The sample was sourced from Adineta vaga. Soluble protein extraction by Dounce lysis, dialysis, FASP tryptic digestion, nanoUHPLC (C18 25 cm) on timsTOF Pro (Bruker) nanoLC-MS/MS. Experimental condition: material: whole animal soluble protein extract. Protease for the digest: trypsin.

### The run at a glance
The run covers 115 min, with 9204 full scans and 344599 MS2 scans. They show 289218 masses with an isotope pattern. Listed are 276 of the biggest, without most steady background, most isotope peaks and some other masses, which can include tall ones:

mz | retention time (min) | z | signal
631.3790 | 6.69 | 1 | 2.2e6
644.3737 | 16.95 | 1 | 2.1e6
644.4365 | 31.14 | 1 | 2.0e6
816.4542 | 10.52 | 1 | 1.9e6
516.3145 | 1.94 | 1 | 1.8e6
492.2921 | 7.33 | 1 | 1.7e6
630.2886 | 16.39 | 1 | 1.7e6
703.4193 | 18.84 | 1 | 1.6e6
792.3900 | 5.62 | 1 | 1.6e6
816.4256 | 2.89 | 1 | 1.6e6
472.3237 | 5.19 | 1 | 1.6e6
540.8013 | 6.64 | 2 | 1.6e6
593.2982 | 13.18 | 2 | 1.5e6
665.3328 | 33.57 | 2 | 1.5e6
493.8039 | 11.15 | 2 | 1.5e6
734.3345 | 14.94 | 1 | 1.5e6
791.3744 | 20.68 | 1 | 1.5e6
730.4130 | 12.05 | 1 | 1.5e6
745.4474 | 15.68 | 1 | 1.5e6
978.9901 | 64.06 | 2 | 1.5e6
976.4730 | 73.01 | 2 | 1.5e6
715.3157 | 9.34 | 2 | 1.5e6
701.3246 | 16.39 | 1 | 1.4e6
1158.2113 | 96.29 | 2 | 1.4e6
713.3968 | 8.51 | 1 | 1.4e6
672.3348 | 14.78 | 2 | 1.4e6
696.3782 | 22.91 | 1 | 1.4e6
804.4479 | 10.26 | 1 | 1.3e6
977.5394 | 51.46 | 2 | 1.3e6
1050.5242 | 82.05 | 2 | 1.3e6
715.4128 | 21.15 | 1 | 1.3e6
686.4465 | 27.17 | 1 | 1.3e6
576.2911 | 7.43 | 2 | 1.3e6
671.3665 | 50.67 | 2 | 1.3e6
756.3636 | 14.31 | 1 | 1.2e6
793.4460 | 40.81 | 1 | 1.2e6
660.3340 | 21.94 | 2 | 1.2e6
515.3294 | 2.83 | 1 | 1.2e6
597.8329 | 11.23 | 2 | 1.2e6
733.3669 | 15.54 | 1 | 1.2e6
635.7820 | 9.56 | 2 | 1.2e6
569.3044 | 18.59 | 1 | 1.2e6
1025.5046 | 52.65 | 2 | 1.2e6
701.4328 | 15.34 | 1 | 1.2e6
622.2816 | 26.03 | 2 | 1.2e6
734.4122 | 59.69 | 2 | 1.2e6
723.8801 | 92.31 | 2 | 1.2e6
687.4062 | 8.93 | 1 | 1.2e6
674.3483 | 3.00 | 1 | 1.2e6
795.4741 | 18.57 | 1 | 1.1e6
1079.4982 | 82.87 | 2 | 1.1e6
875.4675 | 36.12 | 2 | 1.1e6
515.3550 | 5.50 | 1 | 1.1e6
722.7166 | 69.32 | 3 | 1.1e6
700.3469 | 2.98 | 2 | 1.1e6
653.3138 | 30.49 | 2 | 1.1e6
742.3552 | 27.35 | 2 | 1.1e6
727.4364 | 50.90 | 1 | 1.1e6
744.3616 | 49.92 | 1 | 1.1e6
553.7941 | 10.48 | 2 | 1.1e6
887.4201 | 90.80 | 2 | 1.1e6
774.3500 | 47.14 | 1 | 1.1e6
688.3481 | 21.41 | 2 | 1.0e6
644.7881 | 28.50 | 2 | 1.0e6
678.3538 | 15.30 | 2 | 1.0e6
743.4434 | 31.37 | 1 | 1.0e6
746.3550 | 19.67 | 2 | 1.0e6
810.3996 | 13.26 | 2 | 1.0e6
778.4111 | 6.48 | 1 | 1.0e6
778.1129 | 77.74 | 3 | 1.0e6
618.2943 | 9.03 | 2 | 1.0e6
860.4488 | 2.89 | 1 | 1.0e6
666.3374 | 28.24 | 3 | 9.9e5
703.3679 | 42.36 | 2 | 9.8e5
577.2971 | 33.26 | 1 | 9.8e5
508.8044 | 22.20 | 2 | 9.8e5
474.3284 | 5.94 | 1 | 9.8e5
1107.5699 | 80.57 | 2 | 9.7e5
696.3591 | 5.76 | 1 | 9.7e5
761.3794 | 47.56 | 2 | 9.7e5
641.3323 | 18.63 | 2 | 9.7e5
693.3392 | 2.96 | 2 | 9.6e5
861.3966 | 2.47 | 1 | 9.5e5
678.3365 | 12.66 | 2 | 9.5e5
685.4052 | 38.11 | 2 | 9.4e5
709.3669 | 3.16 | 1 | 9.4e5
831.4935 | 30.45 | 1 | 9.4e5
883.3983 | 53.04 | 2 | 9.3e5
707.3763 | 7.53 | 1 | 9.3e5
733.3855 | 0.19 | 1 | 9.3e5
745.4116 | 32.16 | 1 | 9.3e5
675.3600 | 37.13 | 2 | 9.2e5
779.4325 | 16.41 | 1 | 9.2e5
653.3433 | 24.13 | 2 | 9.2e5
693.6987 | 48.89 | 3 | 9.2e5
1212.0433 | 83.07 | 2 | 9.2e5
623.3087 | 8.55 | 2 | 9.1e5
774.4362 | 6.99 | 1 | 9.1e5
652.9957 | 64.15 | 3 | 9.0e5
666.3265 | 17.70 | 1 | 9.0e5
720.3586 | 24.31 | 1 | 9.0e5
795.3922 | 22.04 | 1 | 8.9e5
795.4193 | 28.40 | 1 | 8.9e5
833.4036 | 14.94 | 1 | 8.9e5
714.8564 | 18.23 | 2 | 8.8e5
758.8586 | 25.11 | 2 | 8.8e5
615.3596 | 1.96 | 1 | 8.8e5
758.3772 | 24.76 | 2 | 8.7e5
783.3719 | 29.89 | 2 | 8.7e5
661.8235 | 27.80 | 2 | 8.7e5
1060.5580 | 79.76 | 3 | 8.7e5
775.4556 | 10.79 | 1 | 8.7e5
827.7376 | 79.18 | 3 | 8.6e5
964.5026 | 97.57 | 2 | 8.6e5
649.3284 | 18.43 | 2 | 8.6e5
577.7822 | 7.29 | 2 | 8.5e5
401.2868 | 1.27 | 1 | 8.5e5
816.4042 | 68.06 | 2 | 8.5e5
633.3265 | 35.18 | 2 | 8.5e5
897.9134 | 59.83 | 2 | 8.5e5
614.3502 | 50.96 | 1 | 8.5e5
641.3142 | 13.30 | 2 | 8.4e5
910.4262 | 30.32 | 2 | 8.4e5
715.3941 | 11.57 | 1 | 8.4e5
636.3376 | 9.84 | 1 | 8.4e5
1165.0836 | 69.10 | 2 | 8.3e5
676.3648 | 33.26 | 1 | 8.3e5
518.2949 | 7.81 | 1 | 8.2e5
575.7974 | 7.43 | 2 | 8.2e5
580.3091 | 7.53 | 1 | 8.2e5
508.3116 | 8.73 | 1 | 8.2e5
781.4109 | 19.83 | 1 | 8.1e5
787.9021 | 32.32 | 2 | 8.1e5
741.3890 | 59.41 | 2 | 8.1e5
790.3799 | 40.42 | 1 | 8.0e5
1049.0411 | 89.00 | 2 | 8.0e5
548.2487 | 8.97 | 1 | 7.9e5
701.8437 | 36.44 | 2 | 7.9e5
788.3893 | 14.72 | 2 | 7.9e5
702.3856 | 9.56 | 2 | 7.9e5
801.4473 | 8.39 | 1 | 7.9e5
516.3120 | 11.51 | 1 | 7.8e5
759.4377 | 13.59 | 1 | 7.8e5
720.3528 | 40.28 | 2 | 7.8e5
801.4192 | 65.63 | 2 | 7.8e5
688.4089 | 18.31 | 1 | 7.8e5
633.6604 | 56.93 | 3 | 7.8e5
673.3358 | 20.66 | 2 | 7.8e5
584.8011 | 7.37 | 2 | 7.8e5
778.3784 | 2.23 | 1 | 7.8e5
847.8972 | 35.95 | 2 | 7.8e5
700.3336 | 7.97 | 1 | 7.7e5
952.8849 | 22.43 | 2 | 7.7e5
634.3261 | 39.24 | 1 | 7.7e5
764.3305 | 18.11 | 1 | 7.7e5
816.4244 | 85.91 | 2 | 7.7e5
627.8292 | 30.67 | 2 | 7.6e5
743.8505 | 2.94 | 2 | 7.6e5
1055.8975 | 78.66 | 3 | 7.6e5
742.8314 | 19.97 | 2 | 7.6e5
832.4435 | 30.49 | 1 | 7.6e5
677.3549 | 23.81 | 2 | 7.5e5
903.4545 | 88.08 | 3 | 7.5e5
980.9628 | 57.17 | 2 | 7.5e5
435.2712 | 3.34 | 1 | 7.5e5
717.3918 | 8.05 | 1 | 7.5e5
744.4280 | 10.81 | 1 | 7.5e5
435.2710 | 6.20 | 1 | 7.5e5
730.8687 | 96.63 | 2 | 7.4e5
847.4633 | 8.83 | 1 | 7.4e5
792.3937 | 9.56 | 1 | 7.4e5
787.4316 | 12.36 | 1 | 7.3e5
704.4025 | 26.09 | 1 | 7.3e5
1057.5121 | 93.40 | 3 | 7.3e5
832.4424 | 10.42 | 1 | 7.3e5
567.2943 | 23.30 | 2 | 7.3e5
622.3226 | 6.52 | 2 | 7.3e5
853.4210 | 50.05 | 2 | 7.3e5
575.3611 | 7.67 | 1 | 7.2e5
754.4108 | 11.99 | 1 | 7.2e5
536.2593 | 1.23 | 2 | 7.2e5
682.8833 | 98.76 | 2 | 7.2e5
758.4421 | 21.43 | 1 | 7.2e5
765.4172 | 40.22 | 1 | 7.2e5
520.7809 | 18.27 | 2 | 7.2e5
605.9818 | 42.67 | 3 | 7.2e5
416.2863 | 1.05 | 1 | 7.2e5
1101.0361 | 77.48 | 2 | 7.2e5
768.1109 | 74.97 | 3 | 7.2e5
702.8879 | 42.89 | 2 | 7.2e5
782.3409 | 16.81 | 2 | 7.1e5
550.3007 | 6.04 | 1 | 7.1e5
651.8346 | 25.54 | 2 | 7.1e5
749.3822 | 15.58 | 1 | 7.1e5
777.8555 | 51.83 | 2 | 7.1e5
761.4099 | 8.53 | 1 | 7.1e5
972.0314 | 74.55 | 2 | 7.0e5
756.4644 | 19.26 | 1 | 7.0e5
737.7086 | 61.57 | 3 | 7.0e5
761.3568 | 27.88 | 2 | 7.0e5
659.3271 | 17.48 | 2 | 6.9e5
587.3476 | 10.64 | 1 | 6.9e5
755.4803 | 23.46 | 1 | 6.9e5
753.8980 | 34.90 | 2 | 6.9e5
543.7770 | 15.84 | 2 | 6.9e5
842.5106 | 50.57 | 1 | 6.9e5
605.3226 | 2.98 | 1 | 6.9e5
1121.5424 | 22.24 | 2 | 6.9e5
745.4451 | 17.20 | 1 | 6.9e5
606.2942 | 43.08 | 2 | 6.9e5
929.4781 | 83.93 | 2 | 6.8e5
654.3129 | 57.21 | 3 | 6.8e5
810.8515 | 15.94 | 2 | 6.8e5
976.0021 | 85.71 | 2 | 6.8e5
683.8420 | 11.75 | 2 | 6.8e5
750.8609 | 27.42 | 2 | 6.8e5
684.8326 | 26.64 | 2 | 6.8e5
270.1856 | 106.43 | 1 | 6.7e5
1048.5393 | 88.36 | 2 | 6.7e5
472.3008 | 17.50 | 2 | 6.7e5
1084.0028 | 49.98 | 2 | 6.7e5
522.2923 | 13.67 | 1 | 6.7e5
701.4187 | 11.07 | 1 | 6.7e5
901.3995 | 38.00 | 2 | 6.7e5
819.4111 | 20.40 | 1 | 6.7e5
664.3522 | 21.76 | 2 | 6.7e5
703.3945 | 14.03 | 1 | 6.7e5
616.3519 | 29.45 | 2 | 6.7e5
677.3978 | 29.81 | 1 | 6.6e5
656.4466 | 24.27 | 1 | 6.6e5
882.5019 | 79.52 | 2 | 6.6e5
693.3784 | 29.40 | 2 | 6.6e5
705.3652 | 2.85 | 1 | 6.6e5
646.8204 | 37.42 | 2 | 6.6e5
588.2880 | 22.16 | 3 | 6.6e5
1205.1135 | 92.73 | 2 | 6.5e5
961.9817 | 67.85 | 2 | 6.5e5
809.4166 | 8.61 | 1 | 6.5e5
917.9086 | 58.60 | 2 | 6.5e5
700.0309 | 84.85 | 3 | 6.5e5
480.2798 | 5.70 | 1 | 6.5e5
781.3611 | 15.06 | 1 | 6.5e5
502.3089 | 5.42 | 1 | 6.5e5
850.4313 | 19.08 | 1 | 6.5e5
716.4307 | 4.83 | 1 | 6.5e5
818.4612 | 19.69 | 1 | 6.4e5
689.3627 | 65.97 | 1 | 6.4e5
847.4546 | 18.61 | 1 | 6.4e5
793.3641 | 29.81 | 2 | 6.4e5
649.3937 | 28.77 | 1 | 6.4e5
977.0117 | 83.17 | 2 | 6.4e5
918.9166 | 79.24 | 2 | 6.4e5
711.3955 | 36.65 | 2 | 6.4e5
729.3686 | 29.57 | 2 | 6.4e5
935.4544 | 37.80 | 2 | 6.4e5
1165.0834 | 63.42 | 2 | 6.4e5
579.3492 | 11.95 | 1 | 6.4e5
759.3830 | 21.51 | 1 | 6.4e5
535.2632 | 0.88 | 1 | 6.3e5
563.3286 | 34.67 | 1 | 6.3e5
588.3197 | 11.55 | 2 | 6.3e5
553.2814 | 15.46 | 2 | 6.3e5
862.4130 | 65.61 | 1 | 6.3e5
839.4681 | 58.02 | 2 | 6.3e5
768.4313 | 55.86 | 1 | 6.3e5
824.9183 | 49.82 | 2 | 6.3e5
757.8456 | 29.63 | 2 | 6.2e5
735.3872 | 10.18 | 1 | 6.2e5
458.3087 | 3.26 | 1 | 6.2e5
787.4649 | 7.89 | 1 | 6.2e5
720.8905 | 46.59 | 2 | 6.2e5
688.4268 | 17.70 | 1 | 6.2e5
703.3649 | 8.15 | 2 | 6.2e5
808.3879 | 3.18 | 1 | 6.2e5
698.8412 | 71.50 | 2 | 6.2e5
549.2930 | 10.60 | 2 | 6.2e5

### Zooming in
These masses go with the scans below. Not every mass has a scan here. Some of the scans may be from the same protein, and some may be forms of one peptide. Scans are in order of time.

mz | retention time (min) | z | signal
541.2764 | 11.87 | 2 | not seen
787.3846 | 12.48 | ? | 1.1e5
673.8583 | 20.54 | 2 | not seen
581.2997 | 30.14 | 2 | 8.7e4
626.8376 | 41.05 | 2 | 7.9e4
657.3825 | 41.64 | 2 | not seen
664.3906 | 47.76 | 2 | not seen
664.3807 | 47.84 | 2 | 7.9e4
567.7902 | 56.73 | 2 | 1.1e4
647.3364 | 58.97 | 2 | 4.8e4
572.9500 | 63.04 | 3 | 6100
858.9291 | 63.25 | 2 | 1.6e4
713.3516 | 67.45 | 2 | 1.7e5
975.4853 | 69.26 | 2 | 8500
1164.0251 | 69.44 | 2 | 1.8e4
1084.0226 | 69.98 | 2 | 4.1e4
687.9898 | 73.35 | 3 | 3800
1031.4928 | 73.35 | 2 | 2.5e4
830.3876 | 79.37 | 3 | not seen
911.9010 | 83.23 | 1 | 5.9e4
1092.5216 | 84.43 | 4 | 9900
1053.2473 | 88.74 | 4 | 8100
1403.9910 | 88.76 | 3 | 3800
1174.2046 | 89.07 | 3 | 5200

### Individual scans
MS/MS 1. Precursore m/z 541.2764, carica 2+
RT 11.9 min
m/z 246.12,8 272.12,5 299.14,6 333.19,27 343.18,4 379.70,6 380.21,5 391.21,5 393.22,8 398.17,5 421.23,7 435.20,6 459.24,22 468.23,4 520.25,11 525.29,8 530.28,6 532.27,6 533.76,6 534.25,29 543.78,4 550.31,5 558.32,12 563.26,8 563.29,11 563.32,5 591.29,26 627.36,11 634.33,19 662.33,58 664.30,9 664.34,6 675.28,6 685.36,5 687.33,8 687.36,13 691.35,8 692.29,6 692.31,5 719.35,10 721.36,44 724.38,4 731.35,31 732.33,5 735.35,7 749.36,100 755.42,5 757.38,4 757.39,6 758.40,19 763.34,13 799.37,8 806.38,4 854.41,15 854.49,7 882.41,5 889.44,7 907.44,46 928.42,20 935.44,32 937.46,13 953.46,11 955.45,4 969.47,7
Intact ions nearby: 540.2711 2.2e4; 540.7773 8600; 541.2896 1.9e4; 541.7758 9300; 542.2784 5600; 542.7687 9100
Peak assignments: y2 +WK 333.19; y6 691.35; y7 +Y 854.41; b3 +ARY 391.21; b4 +E 520.25; b5 +A 591.29; b6 +A 662.33; b7 +S 749.36; b8 +W 935.44; b8(2+) 468.23; b7-H2O 731.35; b7-NH3 732.33; a6 634.33; a7 721.36; a8 907.44; precursor-H2O(2+) 532.27
Putative peptide: ARYEAASWK
Certainty: 0.99

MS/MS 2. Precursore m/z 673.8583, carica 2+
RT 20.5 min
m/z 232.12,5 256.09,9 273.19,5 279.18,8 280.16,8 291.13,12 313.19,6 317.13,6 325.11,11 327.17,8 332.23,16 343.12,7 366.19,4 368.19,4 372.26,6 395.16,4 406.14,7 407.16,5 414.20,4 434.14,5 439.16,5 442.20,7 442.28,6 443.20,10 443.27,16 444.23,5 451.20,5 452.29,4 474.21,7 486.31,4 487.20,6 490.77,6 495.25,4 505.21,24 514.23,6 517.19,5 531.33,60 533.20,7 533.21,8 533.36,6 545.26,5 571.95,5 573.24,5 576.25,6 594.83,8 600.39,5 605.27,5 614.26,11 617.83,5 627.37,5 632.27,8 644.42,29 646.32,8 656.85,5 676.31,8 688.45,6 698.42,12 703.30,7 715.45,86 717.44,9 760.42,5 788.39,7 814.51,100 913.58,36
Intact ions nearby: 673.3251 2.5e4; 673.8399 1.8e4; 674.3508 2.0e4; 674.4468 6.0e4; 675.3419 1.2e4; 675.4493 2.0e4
Peak assignments: y2 +K[Carbamidomethyl]K 332.23; y4 +AQ 531.33; y5 +I 644.42; y6 +A 715.45; y7 +V 814.51; y8 +V 913.58; y10(2+) +DC[Carbamidomethyl] 594.83; b4 434.14; b5 +V 533.20; b6 +V 632.27; b7 +A 703.30; y3-H2O 442.28; y3-NH3 443.27; y5-NH3 627.37; y6-NH3 698.42; b3-H2O 256.09; b6-H2O 614.26; a4 406.14; a5 505.21; int(DC[Carbamidomethyl]VV) 474.21
Putative peptide: GTDC[Carbamidomethyl]VVAIAQK[Carbamidomethyl]K
Certainty: 0.70
Alternatives: GTDC[Carbamidomethyl]VVAIAQKK[Carbamidomethyl] (prob. 0.05); none of these (prob. 0.25)
The fragments leave the site open.

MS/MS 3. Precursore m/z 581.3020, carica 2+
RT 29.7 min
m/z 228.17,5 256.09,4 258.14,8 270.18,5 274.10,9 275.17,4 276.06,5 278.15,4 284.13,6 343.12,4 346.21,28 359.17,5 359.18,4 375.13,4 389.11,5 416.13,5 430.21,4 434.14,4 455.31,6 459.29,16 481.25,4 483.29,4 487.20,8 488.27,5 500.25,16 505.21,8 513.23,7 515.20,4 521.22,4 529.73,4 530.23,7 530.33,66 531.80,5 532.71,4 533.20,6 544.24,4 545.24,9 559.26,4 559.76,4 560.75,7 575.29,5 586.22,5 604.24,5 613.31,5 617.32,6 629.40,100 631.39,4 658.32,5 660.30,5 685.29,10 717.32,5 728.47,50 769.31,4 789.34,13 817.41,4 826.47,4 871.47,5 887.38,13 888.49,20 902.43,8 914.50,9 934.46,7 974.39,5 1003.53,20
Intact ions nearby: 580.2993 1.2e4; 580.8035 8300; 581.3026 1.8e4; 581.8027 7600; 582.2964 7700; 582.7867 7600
Peak assignments: y2 +QK 275.17; y3 +A 346.21; y4 +I 459.29; y5 +A 530.33; y6 +V 629.40; y7 +V 728.47; y8 +C[Carbamidomethyl] 888.49; y9 +D 1003.53; b3 +GTD 274.10; b4 +C[Carbamidomethyl] 434.14; b5 +V 533.20; y2-NH3 258.14; y8-NH3 871.47; b4-H2O 416.13; b5-H2O 515.20; b7-H2O 685.29; a5 505.21; int(VVA) 270.18; int(DC[Carbamidomethyl]V) 375.13; int(C[Carbamidomethyl]VVA) 430.21
Putative peptide: GTDC[Carbamidomethyl]VVAIAQK
Certainty: 0.99

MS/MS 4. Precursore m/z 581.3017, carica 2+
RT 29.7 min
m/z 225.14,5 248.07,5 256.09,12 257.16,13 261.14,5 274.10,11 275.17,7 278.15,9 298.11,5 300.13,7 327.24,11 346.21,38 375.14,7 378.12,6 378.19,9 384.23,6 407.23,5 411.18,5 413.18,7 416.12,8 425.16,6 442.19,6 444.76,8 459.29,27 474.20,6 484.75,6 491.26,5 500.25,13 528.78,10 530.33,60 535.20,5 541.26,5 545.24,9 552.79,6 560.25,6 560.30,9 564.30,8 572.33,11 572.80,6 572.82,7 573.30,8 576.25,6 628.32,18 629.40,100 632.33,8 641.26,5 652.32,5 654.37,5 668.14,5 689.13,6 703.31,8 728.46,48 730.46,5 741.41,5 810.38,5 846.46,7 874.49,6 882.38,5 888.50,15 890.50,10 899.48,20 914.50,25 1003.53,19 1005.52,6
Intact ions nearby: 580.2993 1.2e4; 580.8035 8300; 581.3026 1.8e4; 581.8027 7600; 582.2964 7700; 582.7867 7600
The same precursor as scan 3 and at about the same time. Shared peaks include that scan's y2, y3, y4, y5, y6, y7, y8 and y9.
Peak assignments: y2 +QK 275.17; y3 +A 346.21; y4 +I 459.29; y5 +A 530.33; y6 +V 629.40; y7 +V 728.46; y8 +C[Carbamidomethyl] 888.50; y8(2+) 444.76; y9 +D 1003.53; y10(2+) +T 552.79; b3 +GTD 274.10; b7 703.31; y5-NH3(2+) 257.16; b3-H2O 256.09; b4-H2O 416.12; int(DC[Carbamidomethyl]V) 375.14; int(AIAQ) 384.23; int(DC[Carbamidomethyl]VV) 474.20
Putative peptide: GTDC[Carbamidomethyl]VVAIAQK
Certainty: 0.99

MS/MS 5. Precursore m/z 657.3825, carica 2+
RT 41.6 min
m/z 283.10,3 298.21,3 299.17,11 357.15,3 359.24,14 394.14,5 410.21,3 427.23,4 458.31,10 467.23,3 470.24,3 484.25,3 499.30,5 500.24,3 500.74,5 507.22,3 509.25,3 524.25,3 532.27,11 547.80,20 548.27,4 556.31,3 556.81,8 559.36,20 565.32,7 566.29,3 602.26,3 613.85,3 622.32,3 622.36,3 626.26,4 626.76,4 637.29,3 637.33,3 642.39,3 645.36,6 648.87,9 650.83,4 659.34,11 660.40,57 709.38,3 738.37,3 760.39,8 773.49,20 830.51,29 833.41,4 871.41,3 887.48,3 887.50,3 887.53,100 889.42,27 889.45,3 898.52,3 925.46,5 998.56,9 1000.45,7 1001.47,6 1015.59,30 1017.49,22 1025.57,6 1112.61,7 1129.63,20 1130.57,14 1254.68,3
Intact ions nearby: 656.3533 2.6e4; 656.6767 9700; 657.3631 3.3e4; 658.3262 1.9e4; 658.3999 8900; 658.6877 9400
Peak assignments: y3 +AIR 359.24; y4 +V 458.31; y5 +T 559.36; y6 +T 660.40; y7 +L 773.49; y8 +G 830.51; y9 +G 887.53; y10 +Q 1015.59; y11 +N 1129.63; y11(2+) 565.32; b3 +AIN 299.17; b4 +Q 427.23; b5 +G 484.25; y6-H2O 642.39; y10-NH3 998.56; y10-H2O(2+) 499.30; y11-NH3 1112.61; y11-H2O(2+) 556.31; y11-NH3(2+) 556.81; b4-NH3 410.21; b5-NH3 467.23; b6-NH3 524.25; b7-NH3 637.33; precursor-NH3(2+) 648.87; int(NQGG) 357.15
Putative peptide: AINQGGLTTVAIR
Certainty: 0.99

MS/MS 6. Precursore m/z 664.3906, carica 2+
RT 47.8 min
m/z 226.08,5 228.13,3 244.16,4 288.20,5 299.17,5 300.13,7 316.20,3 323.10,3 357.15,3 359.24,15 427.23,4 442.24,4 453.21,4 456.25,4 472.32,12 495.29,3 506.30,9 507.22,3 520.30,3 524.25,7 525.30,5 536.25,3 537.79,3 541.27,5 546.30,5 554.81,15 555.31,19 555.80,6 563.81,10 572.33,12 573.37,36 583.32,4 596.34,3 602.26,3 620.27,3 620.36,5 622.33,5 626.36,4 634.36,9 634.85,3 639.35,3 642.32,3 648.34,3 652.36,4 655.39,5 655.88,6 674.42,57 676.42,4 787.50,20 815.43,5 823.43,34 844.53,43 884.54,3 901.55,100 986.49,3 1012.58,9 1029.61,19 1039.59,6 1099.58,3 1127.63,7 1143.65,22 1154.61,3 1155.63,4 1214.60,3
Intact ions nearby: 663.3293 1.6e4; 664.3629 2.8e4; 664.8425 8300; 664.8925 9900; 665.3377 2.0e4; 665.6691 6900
Peak assignments: -
Putative peptide: no confident match

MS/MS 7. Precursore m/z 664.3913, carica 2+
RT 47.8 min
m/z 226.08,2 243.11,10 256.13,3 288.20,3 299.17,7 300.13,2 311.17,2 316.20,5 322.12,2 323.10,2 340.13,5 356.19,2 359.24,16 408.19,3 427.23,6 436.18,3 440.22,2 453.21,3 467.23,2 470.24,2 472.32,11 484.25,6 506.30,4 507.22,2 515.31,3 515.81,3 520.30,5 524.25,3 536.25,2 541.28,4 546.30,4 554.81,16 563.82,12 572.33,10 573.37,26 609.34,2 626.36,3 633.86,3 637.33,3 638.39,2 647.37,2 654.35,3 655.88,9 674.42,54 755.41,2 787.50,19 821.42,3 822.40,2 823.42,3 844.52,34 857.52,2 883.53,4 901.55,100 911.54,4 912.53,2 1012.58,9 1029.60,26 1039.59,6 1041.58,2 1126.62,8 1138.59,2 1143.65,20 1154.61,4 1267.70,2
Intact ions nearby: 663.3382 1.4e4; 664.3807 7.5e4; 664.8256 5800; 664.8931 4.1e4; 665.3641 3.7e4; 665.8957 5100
Peak assignments: -
Putative peptide: none found

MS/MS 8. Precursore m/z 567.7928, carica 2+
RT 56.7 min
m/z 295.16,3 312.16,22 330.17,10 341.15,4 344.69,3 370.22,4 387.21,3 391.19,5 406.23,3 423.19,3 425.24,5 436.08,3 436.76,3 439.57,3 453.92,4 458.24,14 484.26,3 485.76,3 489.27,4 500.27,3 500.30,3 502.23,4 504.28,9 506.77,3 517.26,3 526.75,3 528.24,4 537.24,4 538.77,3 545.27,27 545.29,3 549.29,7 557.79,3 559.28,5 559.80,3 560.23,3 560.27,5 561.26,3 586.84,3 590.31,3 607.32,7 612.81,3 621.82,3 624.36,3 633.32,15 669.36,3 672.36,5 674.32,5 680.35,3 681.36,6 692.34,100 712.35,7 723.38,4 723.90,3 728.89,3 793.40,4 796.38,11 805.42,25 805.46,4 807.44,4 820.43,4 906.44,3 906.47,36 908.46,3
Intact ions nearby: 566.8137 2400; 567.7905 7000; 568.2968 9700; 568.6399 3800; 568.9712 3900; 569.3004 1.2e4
Peak assignments: y4 458.24; y5 +S 545.27; y6 +F 692.34; y7 +I 805.42; y8 +T 906.47; b3 +DIT 330.17; y5-NH3 528.24; y6-H2O 674.32; b3-H2O 312.16; b4-H2O 425.24; precursor-NH3(2+) 559.28
Putative peptide: DITIFSPEGR
Certainty: 0.99

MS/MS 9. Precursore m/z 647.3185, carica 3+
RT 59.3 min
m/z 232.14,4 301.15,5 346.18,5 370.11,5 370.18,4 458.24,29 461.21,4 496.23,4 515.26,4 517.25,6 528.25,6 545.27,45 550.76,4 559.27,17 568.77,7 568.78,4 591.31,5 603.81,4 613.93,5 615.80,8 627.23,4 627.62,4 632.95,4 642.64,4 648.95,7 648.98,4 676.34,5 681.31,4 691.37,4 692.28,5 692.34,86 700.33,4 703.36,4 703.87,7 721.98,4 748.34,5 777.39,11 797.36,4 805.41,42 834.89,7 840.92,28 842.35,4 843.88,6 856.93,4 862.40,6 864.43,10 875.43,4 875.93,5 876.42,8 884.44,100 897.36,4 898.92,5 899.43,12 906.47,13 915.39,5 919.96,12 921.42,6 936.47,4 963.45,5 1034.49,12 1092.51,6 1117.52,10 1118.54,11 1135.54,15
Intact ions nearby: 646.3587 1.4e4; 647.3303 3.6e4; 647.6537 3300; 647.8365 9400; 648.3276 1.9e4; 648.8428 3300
Compared with scan 8, the neutral mass is about 805.36 Da heavier. The peaks in common include scan 8's y4, y5, y6, y7 and y8. Shifted by that mass: scan 8's b3 to 1135.54 (b11 here).
Peak assignments: y2 +GR 232.14; y4 +PE 458.24; y5 +S 545.27; y6 +F 692.34; y7 +I 805.41; y8 +T 906.47; y12(2+) 703.36; y15(2+) +AGF 840.92; y16(2+) +S 884.44; y17(2+) +A 919.96; b9 921.42; b9(2+) 461.21; b10 +I 1034.49; b11 +T 1135.54; y16-H2O(2+) 875.43; y16-NH3(2+) 875.93; b5-H2O 370.18; b11-H2O 1117.52; b11-H2O(2+) 559.27; b12-H2O(2+) 615.80
Putative peptide: TASAGFDRDITIFSPEGR
Certainty: 0.99

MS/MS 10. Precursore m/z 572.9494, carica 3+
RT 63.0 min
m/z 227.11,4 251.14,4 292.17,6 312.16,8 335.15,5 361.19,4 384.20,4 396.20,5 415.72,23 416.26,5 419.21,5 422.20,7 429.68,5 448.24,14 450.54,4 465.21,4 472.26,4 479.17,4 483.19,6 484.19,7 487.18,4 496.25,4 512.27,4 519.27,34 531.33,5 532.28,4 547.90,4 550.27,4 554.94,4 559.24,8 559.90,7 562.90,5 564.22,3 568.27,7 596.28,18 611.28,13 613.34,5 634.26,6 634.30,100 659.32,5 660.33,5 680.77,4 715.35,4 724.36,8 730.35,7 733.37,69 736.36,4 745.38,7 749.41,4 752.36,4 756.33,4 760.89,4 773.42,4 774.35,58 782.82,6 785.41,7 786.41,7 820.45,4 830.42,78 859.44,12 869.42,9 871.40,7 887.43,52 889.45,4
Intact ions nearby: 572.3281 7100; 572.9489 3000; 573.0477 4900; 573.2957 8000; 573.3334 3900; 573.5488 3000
Peak assignments: y2 +C[Carbamidomethyl]R 335.15; y3 +I 448.24; y4 +A 519.27; y5 +D 634.30; y6 +V 733.37; y7 +P 830.42; y7(2+) 415.72; y8(2+) +I 472.26; b2 +YK 292.17; b5 +YGF 659.32; b6 +D 774.35; b7 +I 887.43; y6-H2O 715.35; b6-H2O 756.33; b7-H2O 869.42; a7 859.44; int(PVD) 312.16; int(YGFD) 483.19
Putative peptide: YKYGFDIPVDAIC[Carbamidomethyl]R
Certainty: 0.99

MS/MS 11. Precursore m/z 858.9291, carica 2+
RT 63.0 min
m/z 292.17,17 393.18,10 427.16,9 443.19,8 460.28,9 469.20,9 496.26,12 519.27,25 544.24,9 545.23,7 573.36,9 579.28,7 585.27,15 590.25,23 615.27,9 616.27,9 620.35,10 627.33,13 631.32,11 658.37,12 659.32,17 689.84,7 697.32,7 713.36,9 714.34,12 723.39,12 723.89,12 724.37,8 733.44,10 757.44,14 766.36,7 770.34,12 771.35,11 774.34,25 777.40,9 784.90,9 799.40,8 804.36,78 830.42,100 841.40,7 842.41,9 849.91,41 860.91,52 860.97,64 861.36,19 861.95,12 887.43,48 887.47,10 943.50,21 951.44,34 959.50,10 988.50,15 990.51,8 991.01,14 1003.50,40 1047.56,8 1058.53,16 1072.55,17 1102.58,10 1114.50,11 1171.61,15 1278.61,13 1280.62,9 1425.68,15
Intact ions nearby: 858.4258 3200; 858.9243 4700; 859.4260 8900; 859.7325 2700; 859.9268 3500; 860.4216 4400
Same neutral mass as scan 10, at another charge and at about the same time. The peaks in common include scan 10's b2, b5, b6, b7, y4 and y7.
Peak assignments: y4 519.27; y7 +PVD 830.42; y8 +I 943.50; y9 +D 1058.53; y12 +YGF 1425.68; y12(2+) 713.36; y13(2+) +K 777.40; b2 +YK 292.17; b5 +YGF 659.32; b6 +D 774.34; b7 +I 887.43; precursor-H2O(2+) 849.91; int(KYGF) 496.26
Putative peptide: YKYGFDIPVDAIC[Carbamidomethyl]R
Certainty: 0.90

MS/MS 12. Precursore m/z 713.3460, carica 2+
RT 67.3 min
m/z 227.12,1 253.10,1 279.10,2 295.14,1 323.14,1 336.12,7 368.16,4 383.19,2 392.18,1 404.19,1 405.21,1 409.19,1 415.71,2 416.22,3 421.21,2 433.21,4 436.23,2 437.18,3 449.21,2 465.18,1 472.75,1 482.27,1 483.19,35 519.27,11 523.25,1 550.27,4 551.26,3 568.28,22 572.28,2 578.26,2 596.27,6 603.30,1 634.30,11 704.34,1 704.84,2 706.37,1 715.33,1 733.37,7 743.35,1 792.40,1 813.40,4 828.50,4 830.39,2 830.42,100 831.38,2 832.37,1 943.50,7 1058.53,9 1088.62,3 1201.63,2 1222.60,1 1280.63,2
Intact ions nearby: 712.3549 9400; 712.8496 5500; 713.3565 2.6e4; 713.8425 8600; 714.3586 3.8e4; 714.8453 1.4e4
Compared with scan 10, this peptide measures about 291.15 Da lighter. Recurring here: that scan's y4, y5, y6, y7 and y7(2+). Shifted by that mass: scan 10's b5 to 368.16 (b3 here), b6 to 483.19 (b4 here), b7 to 596.27 (b5 here).
Peak assignments: y4 519.27; y5 +D 634.30; y6 +V 733.37; y7 +P 830.42; y7(2+) 415.71; y8 +I 943.50; y9 +D 1058.53; y10(2+) +F 603.30; b3 +YGF 368.16; b4 +D 483.19; b5 +I 596.27; b7 +PV 792.40; y7-NH3 813.40; b4-H2O 465.18; b5-H2O 578.26; a5 568.28; precursor-H2O(2+) 704.34; precursor-NH3(2+) 704.84; int(PVDA) 383.19; int(GFDI) 433.21
Putative peptide: YGFDIPVDAIC[Carbamidomethyl]R
Certainty: 0.99

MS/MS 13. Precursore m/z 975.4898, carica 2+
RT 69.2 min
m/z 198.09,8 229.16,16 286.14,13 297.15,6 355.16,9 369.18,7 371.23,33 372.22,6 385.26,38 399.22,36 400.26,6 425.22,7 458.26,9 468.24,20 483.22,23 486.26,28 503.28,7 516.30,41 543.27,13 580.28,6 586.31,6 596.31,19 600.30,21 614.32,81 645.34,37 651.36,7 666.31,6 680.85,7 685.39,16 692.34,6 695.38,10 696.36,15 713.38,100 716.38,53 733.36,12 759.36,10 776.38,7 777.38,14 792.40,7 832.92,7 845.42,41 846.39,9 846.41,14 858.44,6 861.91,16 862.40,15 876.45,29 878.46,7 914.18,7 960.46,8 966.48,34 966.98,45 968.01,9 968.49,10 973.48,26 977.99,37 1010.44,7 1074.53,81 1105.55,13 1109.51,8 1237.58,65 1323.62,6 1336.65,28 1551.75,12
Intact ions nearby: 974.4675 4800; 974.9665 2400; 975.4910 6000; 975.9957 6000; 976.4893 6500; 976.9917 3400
Peak assignments: y2 +PL 229.16; y3 +R 385.26; y4 +M 516.30; y5 +E 645.34; y6 +A 716.38; y7 +E 845.42; y8 +Q 973.48; y9 +T 1074.53; y10 +Y 1237.58; y11 +V 1336.65; y13 +SQ 1551.75; y13(2+) 776.38; y14(2+) +I 832.92; b3 +VAD 286.14; b4 +I 399.22; b5 +S 486.26; b6 +Q 614.32; b7 +V 713.38; b8 +Y 876.45; b10 +TQ 1105.55; b5-H2O 468.24; b6-H2O 596.31; b7-H2O 695.38; b7-NH3 696.36; b8-H2O 858.44; a4 371.23; a5 458.26; a7 685.39; precursor-H2O(2+) 966.48; precursor-NH3(2+) 966.98
Putative peptide: VADISQVYTQEAEMRPL
Certainty: 0.99

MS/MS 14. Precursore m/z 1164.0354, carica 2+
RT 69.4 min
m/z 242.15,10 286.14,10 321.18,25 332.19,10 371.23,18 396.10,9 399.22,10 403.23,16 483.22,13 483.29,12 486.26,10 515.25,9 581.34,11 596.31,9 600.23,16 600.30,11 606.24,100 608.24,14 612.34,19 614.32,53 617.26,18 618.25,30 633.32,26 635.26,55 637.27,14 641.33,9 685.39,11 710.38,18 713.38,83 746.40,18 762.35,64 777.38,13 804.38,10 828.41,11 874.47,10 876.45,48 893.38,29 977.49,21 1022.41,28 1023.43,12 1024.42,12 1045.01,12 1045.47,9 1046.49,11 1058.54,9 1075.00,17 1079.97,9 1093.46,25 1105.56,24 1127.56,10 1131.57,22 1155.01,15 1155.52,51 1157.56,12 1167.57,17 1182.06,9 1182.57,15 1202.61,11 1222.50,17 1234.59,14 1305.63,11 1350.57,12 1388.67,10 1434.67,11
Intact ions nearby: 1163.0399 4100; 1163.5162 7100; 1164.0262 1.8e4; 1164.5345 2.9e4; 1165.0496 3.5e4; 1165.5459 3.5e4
Compared with scan 13, this peptide measures about 377.09 Da heavier. Shared peaks include that scan's b3, b4, b5, b6, b7, b8 and b10. Shifted by that mass: scan 13's y2 to 606.24 (y5 here), y3 to 762.35 (y6 here), y4 to 893.38 (y7 here), y5 to 1022.41 (y8 here), y6 to 1093.46 (y9 here).
Peak assignments: y3 +GC[Carbamidomethyl]C[Carbamidomethyl] 396.10; y5 +PL 606.24; y6 +R 762.35; y7 +M 893.38; y8 +E 1022.41; y9 +A 1093.46; y10 +E 1222.50; y11 +Q 1350.57; b3 +VAD 286.14; b4 +I 399.22; b5 +S 486.26; b6 +Q 614.32; b7 +V 713.38; b8 +Y 876.45; b9 +T 977.49; b10 +Q 1105.56; b11 +E 1234.59; b12 +A 1305.63; b13 +E 1434.67; b19(2+) 1075.00; b6-H2O 596.31; a4 371.23; a7 685.39; precursor-H2O(2+) 1155.01; precursor-NH3(2+) 1155.52
Putative peptide: VADISQVYTQEAEMRPLGC[Carbamidomethyl]C[Carbamidomethyl]
Certainty: 0.99

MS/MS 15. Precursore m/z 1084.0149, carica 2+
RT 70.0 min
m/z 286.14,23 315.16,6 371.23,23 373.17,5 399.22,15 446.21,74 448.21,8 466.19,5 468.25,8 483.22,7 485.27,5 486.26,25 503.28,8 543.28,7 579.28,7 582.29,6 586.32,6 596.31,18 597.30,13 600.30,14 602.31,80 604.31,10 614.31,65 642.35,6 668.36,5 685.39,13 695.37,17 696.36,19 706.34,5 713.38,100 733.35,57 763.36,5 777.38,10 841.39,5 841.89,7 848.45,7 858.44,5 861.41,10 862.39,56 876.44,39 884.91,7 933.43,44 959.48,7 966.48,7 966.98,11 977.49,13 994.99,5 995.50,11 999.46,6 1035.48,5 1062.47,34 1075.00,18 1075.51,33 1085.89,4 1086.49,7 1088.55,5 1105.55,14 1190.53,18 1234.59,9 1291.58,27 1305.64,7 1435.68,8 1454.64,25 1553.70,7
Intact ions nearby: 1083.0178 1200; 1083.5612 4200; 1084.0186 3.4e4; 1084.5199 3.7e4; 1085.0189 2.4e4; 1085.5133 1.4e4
Compared with scan 14, this peptide measures about 160.04 Da lighter. The peaks in common include scan 14's b5, b6, b7, b8, b9, b10, b11 and b12. Shifted by that mass, divided by the ion's charge: scan 14's b19(2+) to 994.99 (b18(2+) here), y6 to 602.31 (y5 here), y7 to 733.35 (y6 here), y9 to 933.43 (y8 here), y10 to 1062.47 (y9 here).
Peak assignments: y4 446.21; y5 +R 602.31; y6 +M 733.35; y7 +E 862.39; y8 +A 933.43; y9 +E 1062.47; y10 +Q 1190.53; y11 +T 1291.58; y12 +Y 1454.64; y13 +V 1553.70; y14(2+) +Q 841.39; y15(2+) +S 884.91; b3 +VAD 286.14; b4 +I 399.22; b5 +S 486.26; b6 +Q 614.31; b7 +V 713.38; b8 +Y 876.44; b9 +T 977.49; b10 +Q 1105.55; b11 +E 1234.59; b12 +A 1305.64; b15(2+) +EMR 861.41; b17(2+) +PL 966.48; b18(2+) +G 994.99; b5-H2O 468.25; b6-H2O 596.31; b7-H2O 695.37; b7-NH3 696.36; b8-H2O 858.44; b9-H2O 959.48; a4 371.23; a6 586.32; a7 685.39; a8 848.45; precursor-H2O(2+) 1075.00; precursor-NH3(2+) 1075.51; int(SQV) 315.16; y14(2+) iso1 841.89; b17(2+) iso1 966.98; b18(2+) iso1 995.50
Putative peptide: VADISQVYTQEAEMRPLGC[Carbamidomethyl]
Certainty: 0.99

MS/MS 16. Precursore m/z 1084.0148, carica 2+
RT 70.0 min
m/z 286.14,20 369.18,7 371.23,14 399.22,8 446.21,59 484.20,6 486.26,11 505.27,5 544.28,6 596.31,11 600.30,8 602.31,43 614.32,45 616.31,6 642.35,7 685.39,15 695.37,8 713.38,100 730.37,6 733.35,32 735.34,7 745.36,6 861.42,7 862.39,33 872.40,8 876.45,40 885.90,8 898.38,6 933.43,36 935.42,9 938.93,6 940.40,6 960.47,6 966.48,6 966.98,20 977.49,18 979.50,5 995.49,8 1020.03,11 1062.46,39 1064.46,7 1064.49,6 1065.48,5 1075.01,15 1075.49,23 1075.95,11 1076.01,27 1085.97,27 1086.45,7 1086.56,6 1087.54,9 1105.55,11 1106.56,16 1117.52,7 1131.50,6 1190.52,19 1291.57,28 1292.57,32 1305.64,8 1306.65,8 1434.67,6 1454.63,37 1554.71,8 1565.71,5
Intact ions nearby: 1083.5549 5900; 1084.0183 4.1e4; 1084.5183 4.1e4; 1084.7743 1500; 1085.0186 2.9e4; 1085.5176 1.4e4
The same precursor as scan 15 and at about the same time. Shared peaks include scan 15's y5, y6, y7, y8, y9, y10, y11 and y12.
Peak assignments: y4 446.21; y5 +R 602.31; y6 +M 733.35; y7 +E 862.39; y8 +A 933.43; y9 +E 1062.46; y10 +Q 1190.52; y11 +T 1291.57; y12 +Y 1454.63; b3 +VAD 286.14; b4 +I 399.22; b5 +S 486.26; b6 +Q 614.32; b7 +V 713.38; b8 +Y 876.45; b9 +T 977.49; b10 +Q 1105.55; b12 +EA 1305.64; b13 +E 1434.67; b14 +M 1565.71; b15(2+) +R 861.42; b17(2+) +PL 966.48; b6-H2O 596.31; b7-H2O 695.37; b9-NH3 960.47; b10-H2O 1087.54; a7 685.39; precursor-H2O(2+) 1075.01; precursor-NH3(2+) 1075.49; y11 iso1 1292.57; b12 iso1 1306.65
Putative peptide: VADISQVYTQEAEMRPLGC[Carbamidomethyl]
Certainty: 0.99

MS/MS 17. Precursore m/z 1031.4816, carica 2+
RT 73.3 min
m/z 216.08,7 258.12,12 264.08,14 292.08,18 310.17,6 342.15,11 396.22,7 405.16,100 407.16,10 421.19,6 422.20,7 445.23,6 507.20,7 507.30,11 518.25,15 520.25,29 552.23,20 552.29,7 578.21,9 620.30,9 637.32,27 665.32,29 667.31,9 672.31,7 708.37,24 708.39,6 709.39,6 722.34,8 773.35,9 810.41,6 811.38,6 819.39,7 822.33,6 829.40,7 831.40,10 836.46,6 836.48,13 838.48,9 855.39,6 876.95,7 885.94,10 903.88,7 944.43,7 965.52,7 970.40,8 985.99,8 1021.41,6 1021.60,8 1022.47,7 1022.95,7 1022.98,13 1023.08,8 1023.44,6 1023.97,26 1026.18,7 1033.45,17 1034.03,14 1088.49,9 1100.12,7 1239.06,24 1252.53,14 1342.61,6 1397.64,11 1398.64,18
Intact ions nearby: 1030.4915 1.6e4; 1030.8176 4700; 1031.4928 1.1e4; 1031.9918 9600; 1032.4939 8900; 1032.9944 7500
Peak assignments: y2 +YK 310.17; y6 708.37; y7 +K 836.48; y8 +E 965.52; y12 1397.64; y14(2+) +LF 829.40; y15(2+) +I 885.94; b2 +C[Carbamidomethyl]M 292.08; b3 +I 405.16; b4 +L 518.25; b5 +F 665.32; b6 +G 722.34; y15-H2O(2+) 876.95; a2 264.08; a5 637.32; precursor-H2O(2+) 1022.47; precursor-NH3(2+) 1022.98; y12 iso1 1398.64
Putative peptide: C[Carbamidomethyl]MILFGMDEEKGPMLYK
Certainty: 0.99

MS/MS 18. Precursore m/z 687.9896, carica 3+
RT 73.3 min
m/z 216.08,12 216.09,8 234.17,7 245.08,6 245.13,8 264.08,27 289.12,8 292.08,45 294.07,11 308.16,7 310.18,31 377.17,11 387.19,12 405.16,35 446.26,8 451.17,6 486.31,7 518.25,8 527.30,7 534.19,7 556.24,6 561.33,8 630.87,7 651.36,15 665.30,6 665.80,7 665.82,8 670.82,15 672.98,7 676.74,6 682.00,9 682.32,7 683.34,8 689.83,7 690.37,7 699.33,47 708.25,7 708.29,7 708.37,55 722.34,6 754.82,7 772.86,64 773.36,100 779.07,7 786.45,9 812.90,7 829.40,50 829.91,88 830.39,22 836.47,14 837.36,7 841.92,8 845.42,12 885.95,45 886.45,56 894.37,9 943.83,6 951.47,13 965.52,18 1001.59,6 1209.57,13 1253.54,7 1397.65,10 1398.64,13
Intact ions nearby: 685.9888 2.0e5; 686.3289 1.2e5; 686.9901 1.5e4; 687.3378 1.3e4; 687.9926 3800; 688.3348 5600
The same neutral mass as scan 17, in a different charge state and at about the same time. Shared peaks include that scan's b6, y2, y6, y7, y8, y12, y14(2+) and y15(2+).
Peak assignments: y2 +YK 310.18; y5 +PML 651.36; y6 +G 708.37; y7 +K 836.47; y8 +E 965.52; y10 +DE 1209.57; y11(2+) +M 670.82; y12 +G 1397.65; y12(2+) 699.33; y13(2+) +F 772.86; y14(2+) +L 829.40; y15(2+) +I 885.95; y16(2+) +M 951.47; b2 +C[Carbamidomethyl]M 292.08; b3 +I 405.16; b4 +L 518.25; b6 +FG 722.34; a2 264.08; a3 377.17; precursor-NH3(3+) 682.32; int(DE) 245.08; int(EEK) 387.19; int(FGMD) 451.17; y13(2+) iso1 773.36; y14(2+) iso1 829.91; y15(2+) iso1 886.45; y12 iso1 1398.64
Putative peptide: C[Carbamidomethyl]MILFGMDEEKGPMLYK
Certainty: 0.99

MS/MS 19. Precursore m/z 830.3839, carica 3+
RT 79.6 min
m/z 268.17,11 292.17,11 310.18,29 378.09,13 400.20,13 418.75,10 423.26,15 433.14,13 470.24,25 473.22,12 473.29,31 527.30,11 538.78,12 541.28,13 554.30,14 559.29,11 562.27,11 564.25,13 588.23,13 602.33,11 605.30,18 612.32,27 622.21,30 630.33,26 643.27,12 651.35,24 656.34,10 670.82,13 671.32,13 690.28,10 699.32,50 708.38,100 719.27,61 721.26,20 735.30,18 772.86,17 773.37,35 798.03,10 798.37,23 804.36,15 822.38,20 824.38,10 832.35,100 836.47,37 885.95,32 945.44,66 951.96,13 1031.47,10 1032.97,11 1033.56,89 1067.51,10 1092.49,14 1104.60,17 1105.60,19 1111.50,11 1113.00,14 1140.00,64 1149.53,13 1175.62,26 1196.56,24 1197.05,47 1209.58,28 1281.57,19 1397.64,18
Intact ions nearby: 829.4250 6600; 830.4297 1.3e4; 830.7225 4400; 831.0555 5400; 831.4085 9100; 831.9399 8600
Compared with scan 17, the neutral mass is about 427.18 Da heavier. The peaks in common include scan 17's y2, y6, y7, y12 and y15(2+). Shifted by that mass: scan 17's b2 to 719.27 (b6 here), b3 to 832.35 (b7 here), b4 to 945.44 (b8 here), b5 to 1092.49 (b9 here), b6 to 1149.53 (b10 here).
Peak assignments: y2 +YK 310.18; y3 +L 423.26; y4 +M 554.30; y5 +P 651.35; y6 +G 708.38; y7 +K 836.47; y7(2+) 418.75; y10 +DEE 1209.58; y10(2+) 605.30; y11(2+) +M 670.82; y12 +G 1397.64; y12(2+) 699.32; y13(2+) +F 772.86; y15(2+) +IL 885.95; y17(2+) +C[Carbamidomethyl]M 1031.47; y18(2+) +C[Carbamidomethyl] 1111.50; y19(2+) +G 1140.00; y20(2+) +L 1196.56; y20(3+) 798.03; b3 +PLG 268.17; b5 +C[Carbamidomethyl]C[Carbamidomethyl] 588.23; b6 +M 719.27; b7 +I 832.35; b8 +L 945.44; b9 +F 1092.49; b10 +G 1149.53; y2-H2O 292.17; y9-H2O(2+) 538.78; a7 804.36; precursor-H2O(3+) 824.38; int(GC[Carbamidomethyl]C[Carbamidomethyl]) 378.09; int(GMDE) 433.14; y20(3+) iso1 798.37; y20(2+) iso1 1197.05
Putative peptide: PLGC[Carbamidomethyl]C[Carbamidomethyl]MILFGMDEEKGPMLYK
Certainty: 0.99

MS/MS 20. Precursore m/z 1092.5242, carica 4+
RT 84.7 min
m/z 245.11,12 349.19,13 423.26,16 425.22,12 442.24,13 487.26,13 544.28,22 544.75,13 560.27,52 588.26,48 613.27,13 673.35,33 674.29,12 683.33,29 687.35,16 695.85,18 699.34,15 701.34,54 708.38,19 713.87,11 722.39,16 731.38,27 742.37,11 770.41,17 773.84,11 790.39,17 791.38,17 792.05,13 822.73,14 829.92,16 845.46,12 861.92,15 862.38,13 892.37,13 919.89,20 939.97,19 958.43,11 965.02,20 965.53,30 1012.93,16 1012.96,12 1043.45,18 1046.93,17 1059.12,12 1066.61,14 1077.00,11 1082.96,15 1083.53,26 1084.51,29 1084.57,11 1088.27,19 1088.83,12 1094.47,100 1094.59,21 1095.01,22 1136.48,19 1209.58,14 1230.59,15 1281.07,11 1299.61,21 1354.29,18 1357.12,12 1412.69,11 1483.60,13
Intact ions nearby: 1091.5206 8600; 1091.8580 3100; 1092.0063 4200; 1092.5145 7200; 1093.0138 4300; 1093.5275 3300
Peak assignments: y3 +LYK 423.26; y6 +GPM 708.38; y8 +EK 965.53; y10 +DE 1209.58; y12(2+) +GM 699.34; b4 442.24; b7 +ISQ 770.41; b12(2+) 695.85; b13(2+) +A 731.38; b4-NH3 425.22; b12-NH3(2+) 687.35
Putative peptide: RVADISQVYTQEAEMRPLGC[Carbamidomethyl]C[Carbamidomethyl]MILFGMDEEKGPMLYK as its M+1 isotope
Certainty: 0.80
Alternatives: none of these (prob. 0.20)

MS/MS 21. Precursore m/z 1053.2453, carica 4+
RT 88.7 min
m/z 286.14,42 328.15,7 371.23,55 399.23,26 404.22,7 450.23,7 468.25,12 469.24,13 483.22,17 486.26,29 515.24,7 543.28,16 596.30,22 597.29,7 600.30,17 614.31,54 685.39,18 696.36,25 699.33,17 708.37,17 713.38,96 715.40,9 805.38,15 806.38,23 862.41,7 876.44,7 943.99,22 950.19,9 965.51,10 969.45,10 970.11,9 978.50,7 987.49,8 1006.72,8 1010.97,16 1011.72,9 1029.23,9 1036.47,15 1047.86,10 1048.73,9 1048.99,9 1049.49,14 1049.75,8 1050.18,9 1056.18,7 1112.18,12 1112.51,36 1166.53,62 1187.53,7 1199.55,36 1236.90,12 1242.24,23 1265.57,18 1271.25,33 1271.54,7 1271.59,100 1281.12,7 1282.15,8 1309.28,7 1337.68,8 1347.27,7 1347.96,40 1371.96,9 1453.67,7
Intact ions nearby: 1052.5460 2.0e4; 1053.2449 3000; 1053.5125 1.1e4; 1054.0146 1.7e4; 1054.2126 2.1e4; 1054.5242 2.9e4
Against scan 14, the neutral mass is about 1882.90 Da heavier. Shared peaks include scan 14's b3, b4, b5, b6, b7 and b8.
Peak assignments: y6 708.37; y8 +EK 965.51; y12(2+) 699.33; y28(3+) 1112.18; y29(3+) +Y 1166.53; y30(3+) +V 1199.55; y31(3+) +Q 1242.24; y32(3+) +S 1271.25; y34(3+) +DI 1347.27; b3 +VAD 286.14; b4 +I 399.23; b5 +S 486.26; b6 +Q 614.31; b7 +V 713.38; b8 +Y 876.44; y20-H2O(2+) 1187.53; b5-H2O 468.25; b6-H2O 596.30; b6-NH3 597.29; b7-NH3 696.36; a4 371.23; a7 685.39; precursor-H2O(4+) 1048.73; precursor-NH3(4+) 1048.99; y28(3+) iso1 1112.51; y32(3+) iso1 1271.59
Putative peptide: VADISQVYTQEAEMRPLGC[Carbamidomethyl]C[Carbamidomethyl]MILFGMDEEKGPMLYK
Certainty: 0.90

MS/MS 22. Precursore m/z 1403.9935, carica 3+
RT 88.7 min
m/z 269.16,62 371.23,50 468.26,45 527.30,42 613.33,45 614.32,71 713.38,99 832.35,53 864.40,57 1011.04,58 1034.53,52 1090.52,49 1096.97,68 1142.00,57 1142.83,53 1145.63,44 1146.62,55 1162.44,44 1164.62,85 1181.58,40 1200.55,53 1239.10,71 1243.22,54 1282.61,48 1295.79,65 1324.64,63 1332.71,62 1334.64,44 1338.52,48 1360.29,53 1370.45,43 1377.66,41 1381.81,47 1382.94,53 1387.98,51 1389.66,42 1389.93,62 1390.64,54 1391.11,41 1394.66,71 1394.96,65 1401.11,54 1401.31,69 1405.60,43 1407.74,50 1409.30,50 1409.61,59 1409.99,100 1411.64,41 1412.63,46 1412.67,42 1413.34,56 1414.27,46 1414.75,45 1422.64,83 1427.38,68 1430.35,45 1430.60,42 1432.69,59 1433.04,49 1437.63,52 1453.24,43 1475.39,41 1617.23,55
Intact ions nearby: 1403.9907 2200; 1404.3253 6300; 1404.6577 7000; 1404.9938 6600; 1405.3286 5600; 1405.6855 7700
Peak assignments: y27(2+) 1617.23; b6 614.32; b7 +V 713.38; b23-H2O(2+) 1324.64
Putative peptide: VADISQVYTQEAEMRPLGC[Carbamidomethyl]C[Carbamidomethyl]MILFGMDEEKGPMLYK
Certainty: 0.60
Alternatives: none of these (prob. 0.40)

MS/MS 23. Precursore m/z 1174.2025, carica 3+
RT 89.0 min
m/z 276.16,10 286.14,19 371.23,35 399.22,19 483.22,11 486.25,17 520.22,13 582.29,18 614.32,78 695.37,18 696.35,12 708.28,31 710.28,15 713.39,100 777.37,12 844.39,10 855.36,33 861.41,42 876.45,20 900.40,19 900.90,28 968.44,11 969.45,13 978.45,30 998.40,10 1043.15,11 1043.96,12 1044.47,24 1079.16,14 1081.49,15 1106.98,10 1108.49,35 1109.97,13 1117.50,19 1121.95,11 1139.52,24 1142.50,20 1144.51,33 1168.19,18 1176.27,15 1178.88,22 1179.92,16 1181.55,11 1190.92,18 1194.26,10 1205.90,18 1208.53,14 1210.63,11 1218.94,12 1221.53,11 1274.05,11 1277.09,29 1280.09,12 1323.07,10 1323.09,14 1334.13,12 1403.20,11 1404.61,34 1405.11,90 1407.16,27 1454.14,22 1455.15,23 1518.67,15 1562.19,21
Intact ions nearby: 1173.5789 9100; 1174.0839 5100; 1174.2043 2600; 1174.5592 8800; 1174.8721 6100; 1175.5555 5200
Against scan 21, the neutral mass is about 689.37 Da lighter. Shared peaks include scan 21's b3, b4, b5, b6, b7 and b8. Moved by the same mass, divided by the ion's charge: that scan's y34(3+) to 1117.50 (y28(3+) here).
Peak assignments: y2 +EK 276.16; y4 +DE 520.22; y6 +GM 708.28; y7 +F 855.36; y8 +L 968.44; y15(2+) 900.40; y16(2+) +R 978.45; y17(2+) +M 1043.96; y18(2+) +E 1108.49; y20(2+) +EA 1208.53; y22(2+) +TQ 1323.09; y23(2+) +Y 1404.61; y24(2+) +V 1454.14; y27(3+) +ISQ 1079.16; y28(3+) +D 1117.50; b3 +VAD 286.14; b4 +I 399.22; b5 +S 486.25; b6 +Q 614.32; b7 +V 713.39; b8 +Y 876.45; b15(2+) 861.41; b22(2+) 1277.09; b24(2+) +LF 1407.16; y16-H2O(2+) 969.45; b7-H2O 695.37; b7-NH3 696.35; a4 371.23; precursor-H2O(3+) 1168.19; y15(2+) iso1 900.90; y23(2+) iso1 1405.11
Putative peptide: VADISQVYTQEAEMRPLGC[Carbamidomethyl]C[Carbamidomethyl]MILFGMDEEK
Certainty: 0.99

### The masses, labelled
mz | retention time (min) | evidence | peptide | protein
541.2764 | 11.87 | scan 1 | ARYEAASWK | Proteasome subunit alpha type (A0A814MVP5)
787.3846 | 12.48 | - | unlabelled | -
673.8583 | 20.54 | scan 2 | GTDC[Carbamidomethyl]VVAIAQK[Carbamidomethyl]K (uncertain) | Proteasome subunit alpha type (A0A814MVP5), if the peptide is right
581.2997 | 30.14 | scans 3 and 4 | GTDC[Carbamidomethyl]VVAIAQK | Proteasome subunit alpha type (A0A814MVP5)
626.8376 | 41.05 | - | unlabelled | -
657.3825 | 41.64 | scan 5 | AINQGGLTTVAIR | Proteasome subunit alpha type (A0A814MVP5)
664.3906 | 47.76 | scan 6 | unlabelled | -
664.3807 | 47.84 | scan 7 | unlabelled | -
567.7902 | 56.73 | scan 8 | DITIFSPEGR | Proteasome subunit alpha type (A0A814MVP5)
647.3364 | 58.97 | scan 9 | TASAGFDRDITIFSPEGR | Proteasome subunit alpha type (A0A814MVP5)
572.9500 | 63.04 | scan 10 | YKYGFDIPVDAIC[Carbamidomethyl]R | Proteasome subunit alpha type (A0A814MVP5)
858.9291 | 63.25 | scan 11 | YKYGFDIPVDAIC[Carbamidomethyl]R | Proteasome subunit alpha type (A0A814MVP5)
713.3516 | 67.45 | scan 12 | YGFDIPVDAIC[Carbamidomethyl]R | Proteasome subunit alpha type (A0A814MVP5)
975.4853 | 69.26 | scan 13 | VADISQVYTQEAEMRPL | Proteasome subunit alpha type (A0A814MVP5)
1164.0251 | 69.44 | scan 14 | VADISQVYTQEAEMRPLGC[Carbamidomethyl]C[Carbamidomethyl] | Proteasome subunit alpha type (A0A814MVP5)
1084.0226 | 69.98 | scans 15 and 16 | VADISQVYTQEAEMRPLGC[Carbamidomethyl] | Proteasome subunit alpha type (A0A814MVP5)
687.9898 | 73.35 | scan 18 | C[Carbamidomethyl]MILFGMDEEKGPMLYK | Proteasome subunit alpha type (A0A814MVP5)
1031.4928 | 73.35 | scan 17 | C[Carbamidomethyl]MILFGMDEEKGPMLYK | Proteasome subunit alpha type (A0A814MVP5)
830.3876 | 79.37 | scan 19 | PLGC[Carbamidomethyl]C[Carbamidomethyl]MILFGMDEEKGPMLYK | Proteasome subunit alpha type (A0A814MVP5)
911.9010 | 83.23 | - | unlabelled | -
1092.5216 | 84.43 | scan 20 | RVADISQVYTQEAEMRPLGC[Carbamidomethyl]C[Carbamidomethyl]MILFGMDEEKGPMLYK as its M+1 isotope (uncertain) | Proteasome subunit alpha type (A0A814MVP5), if the peptide is right
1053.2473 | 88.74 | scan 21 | VADISQVYTQEAEMRPLGC[Carbamidomethyl]C[Carbamidomethyl]MILFGMDEEKGPMLYK | Proteasome subunit alpha type (A0A814MVP5)
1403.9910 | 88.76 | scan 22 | VADISQVYTQEAEMRPLGC[Carbamidomethyl]C[Carbamidomethyl]MILFGMDEEKGPMLYK (uncertain) | Proteasome subunit alpha type (A0A814MVP5), if the peptide is right
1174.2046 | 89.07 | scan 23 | VADISQVYTQEAEMRPLGC[Carbamidomethyl]C[Carbamidomethyl]MILFGMDEEK | Proteasome subunit alpha type (A0A814MVP5)

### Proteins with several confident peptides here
- Scans 1, 3, 4, 5, 8, 9, 10, 11, 12, 13, 14, 15, 16, 17, 18, 19, 21 and 23: 14 peptides of Proteasome subunit alpha type (EDS130_LOCUS19124, A0A814MVP5, Adineta ricciae). These scans cover residues 4-21, 31-54, 94-116 and 118-153 of its 246 residues. Scans 2, 20 and 22 may belong here too.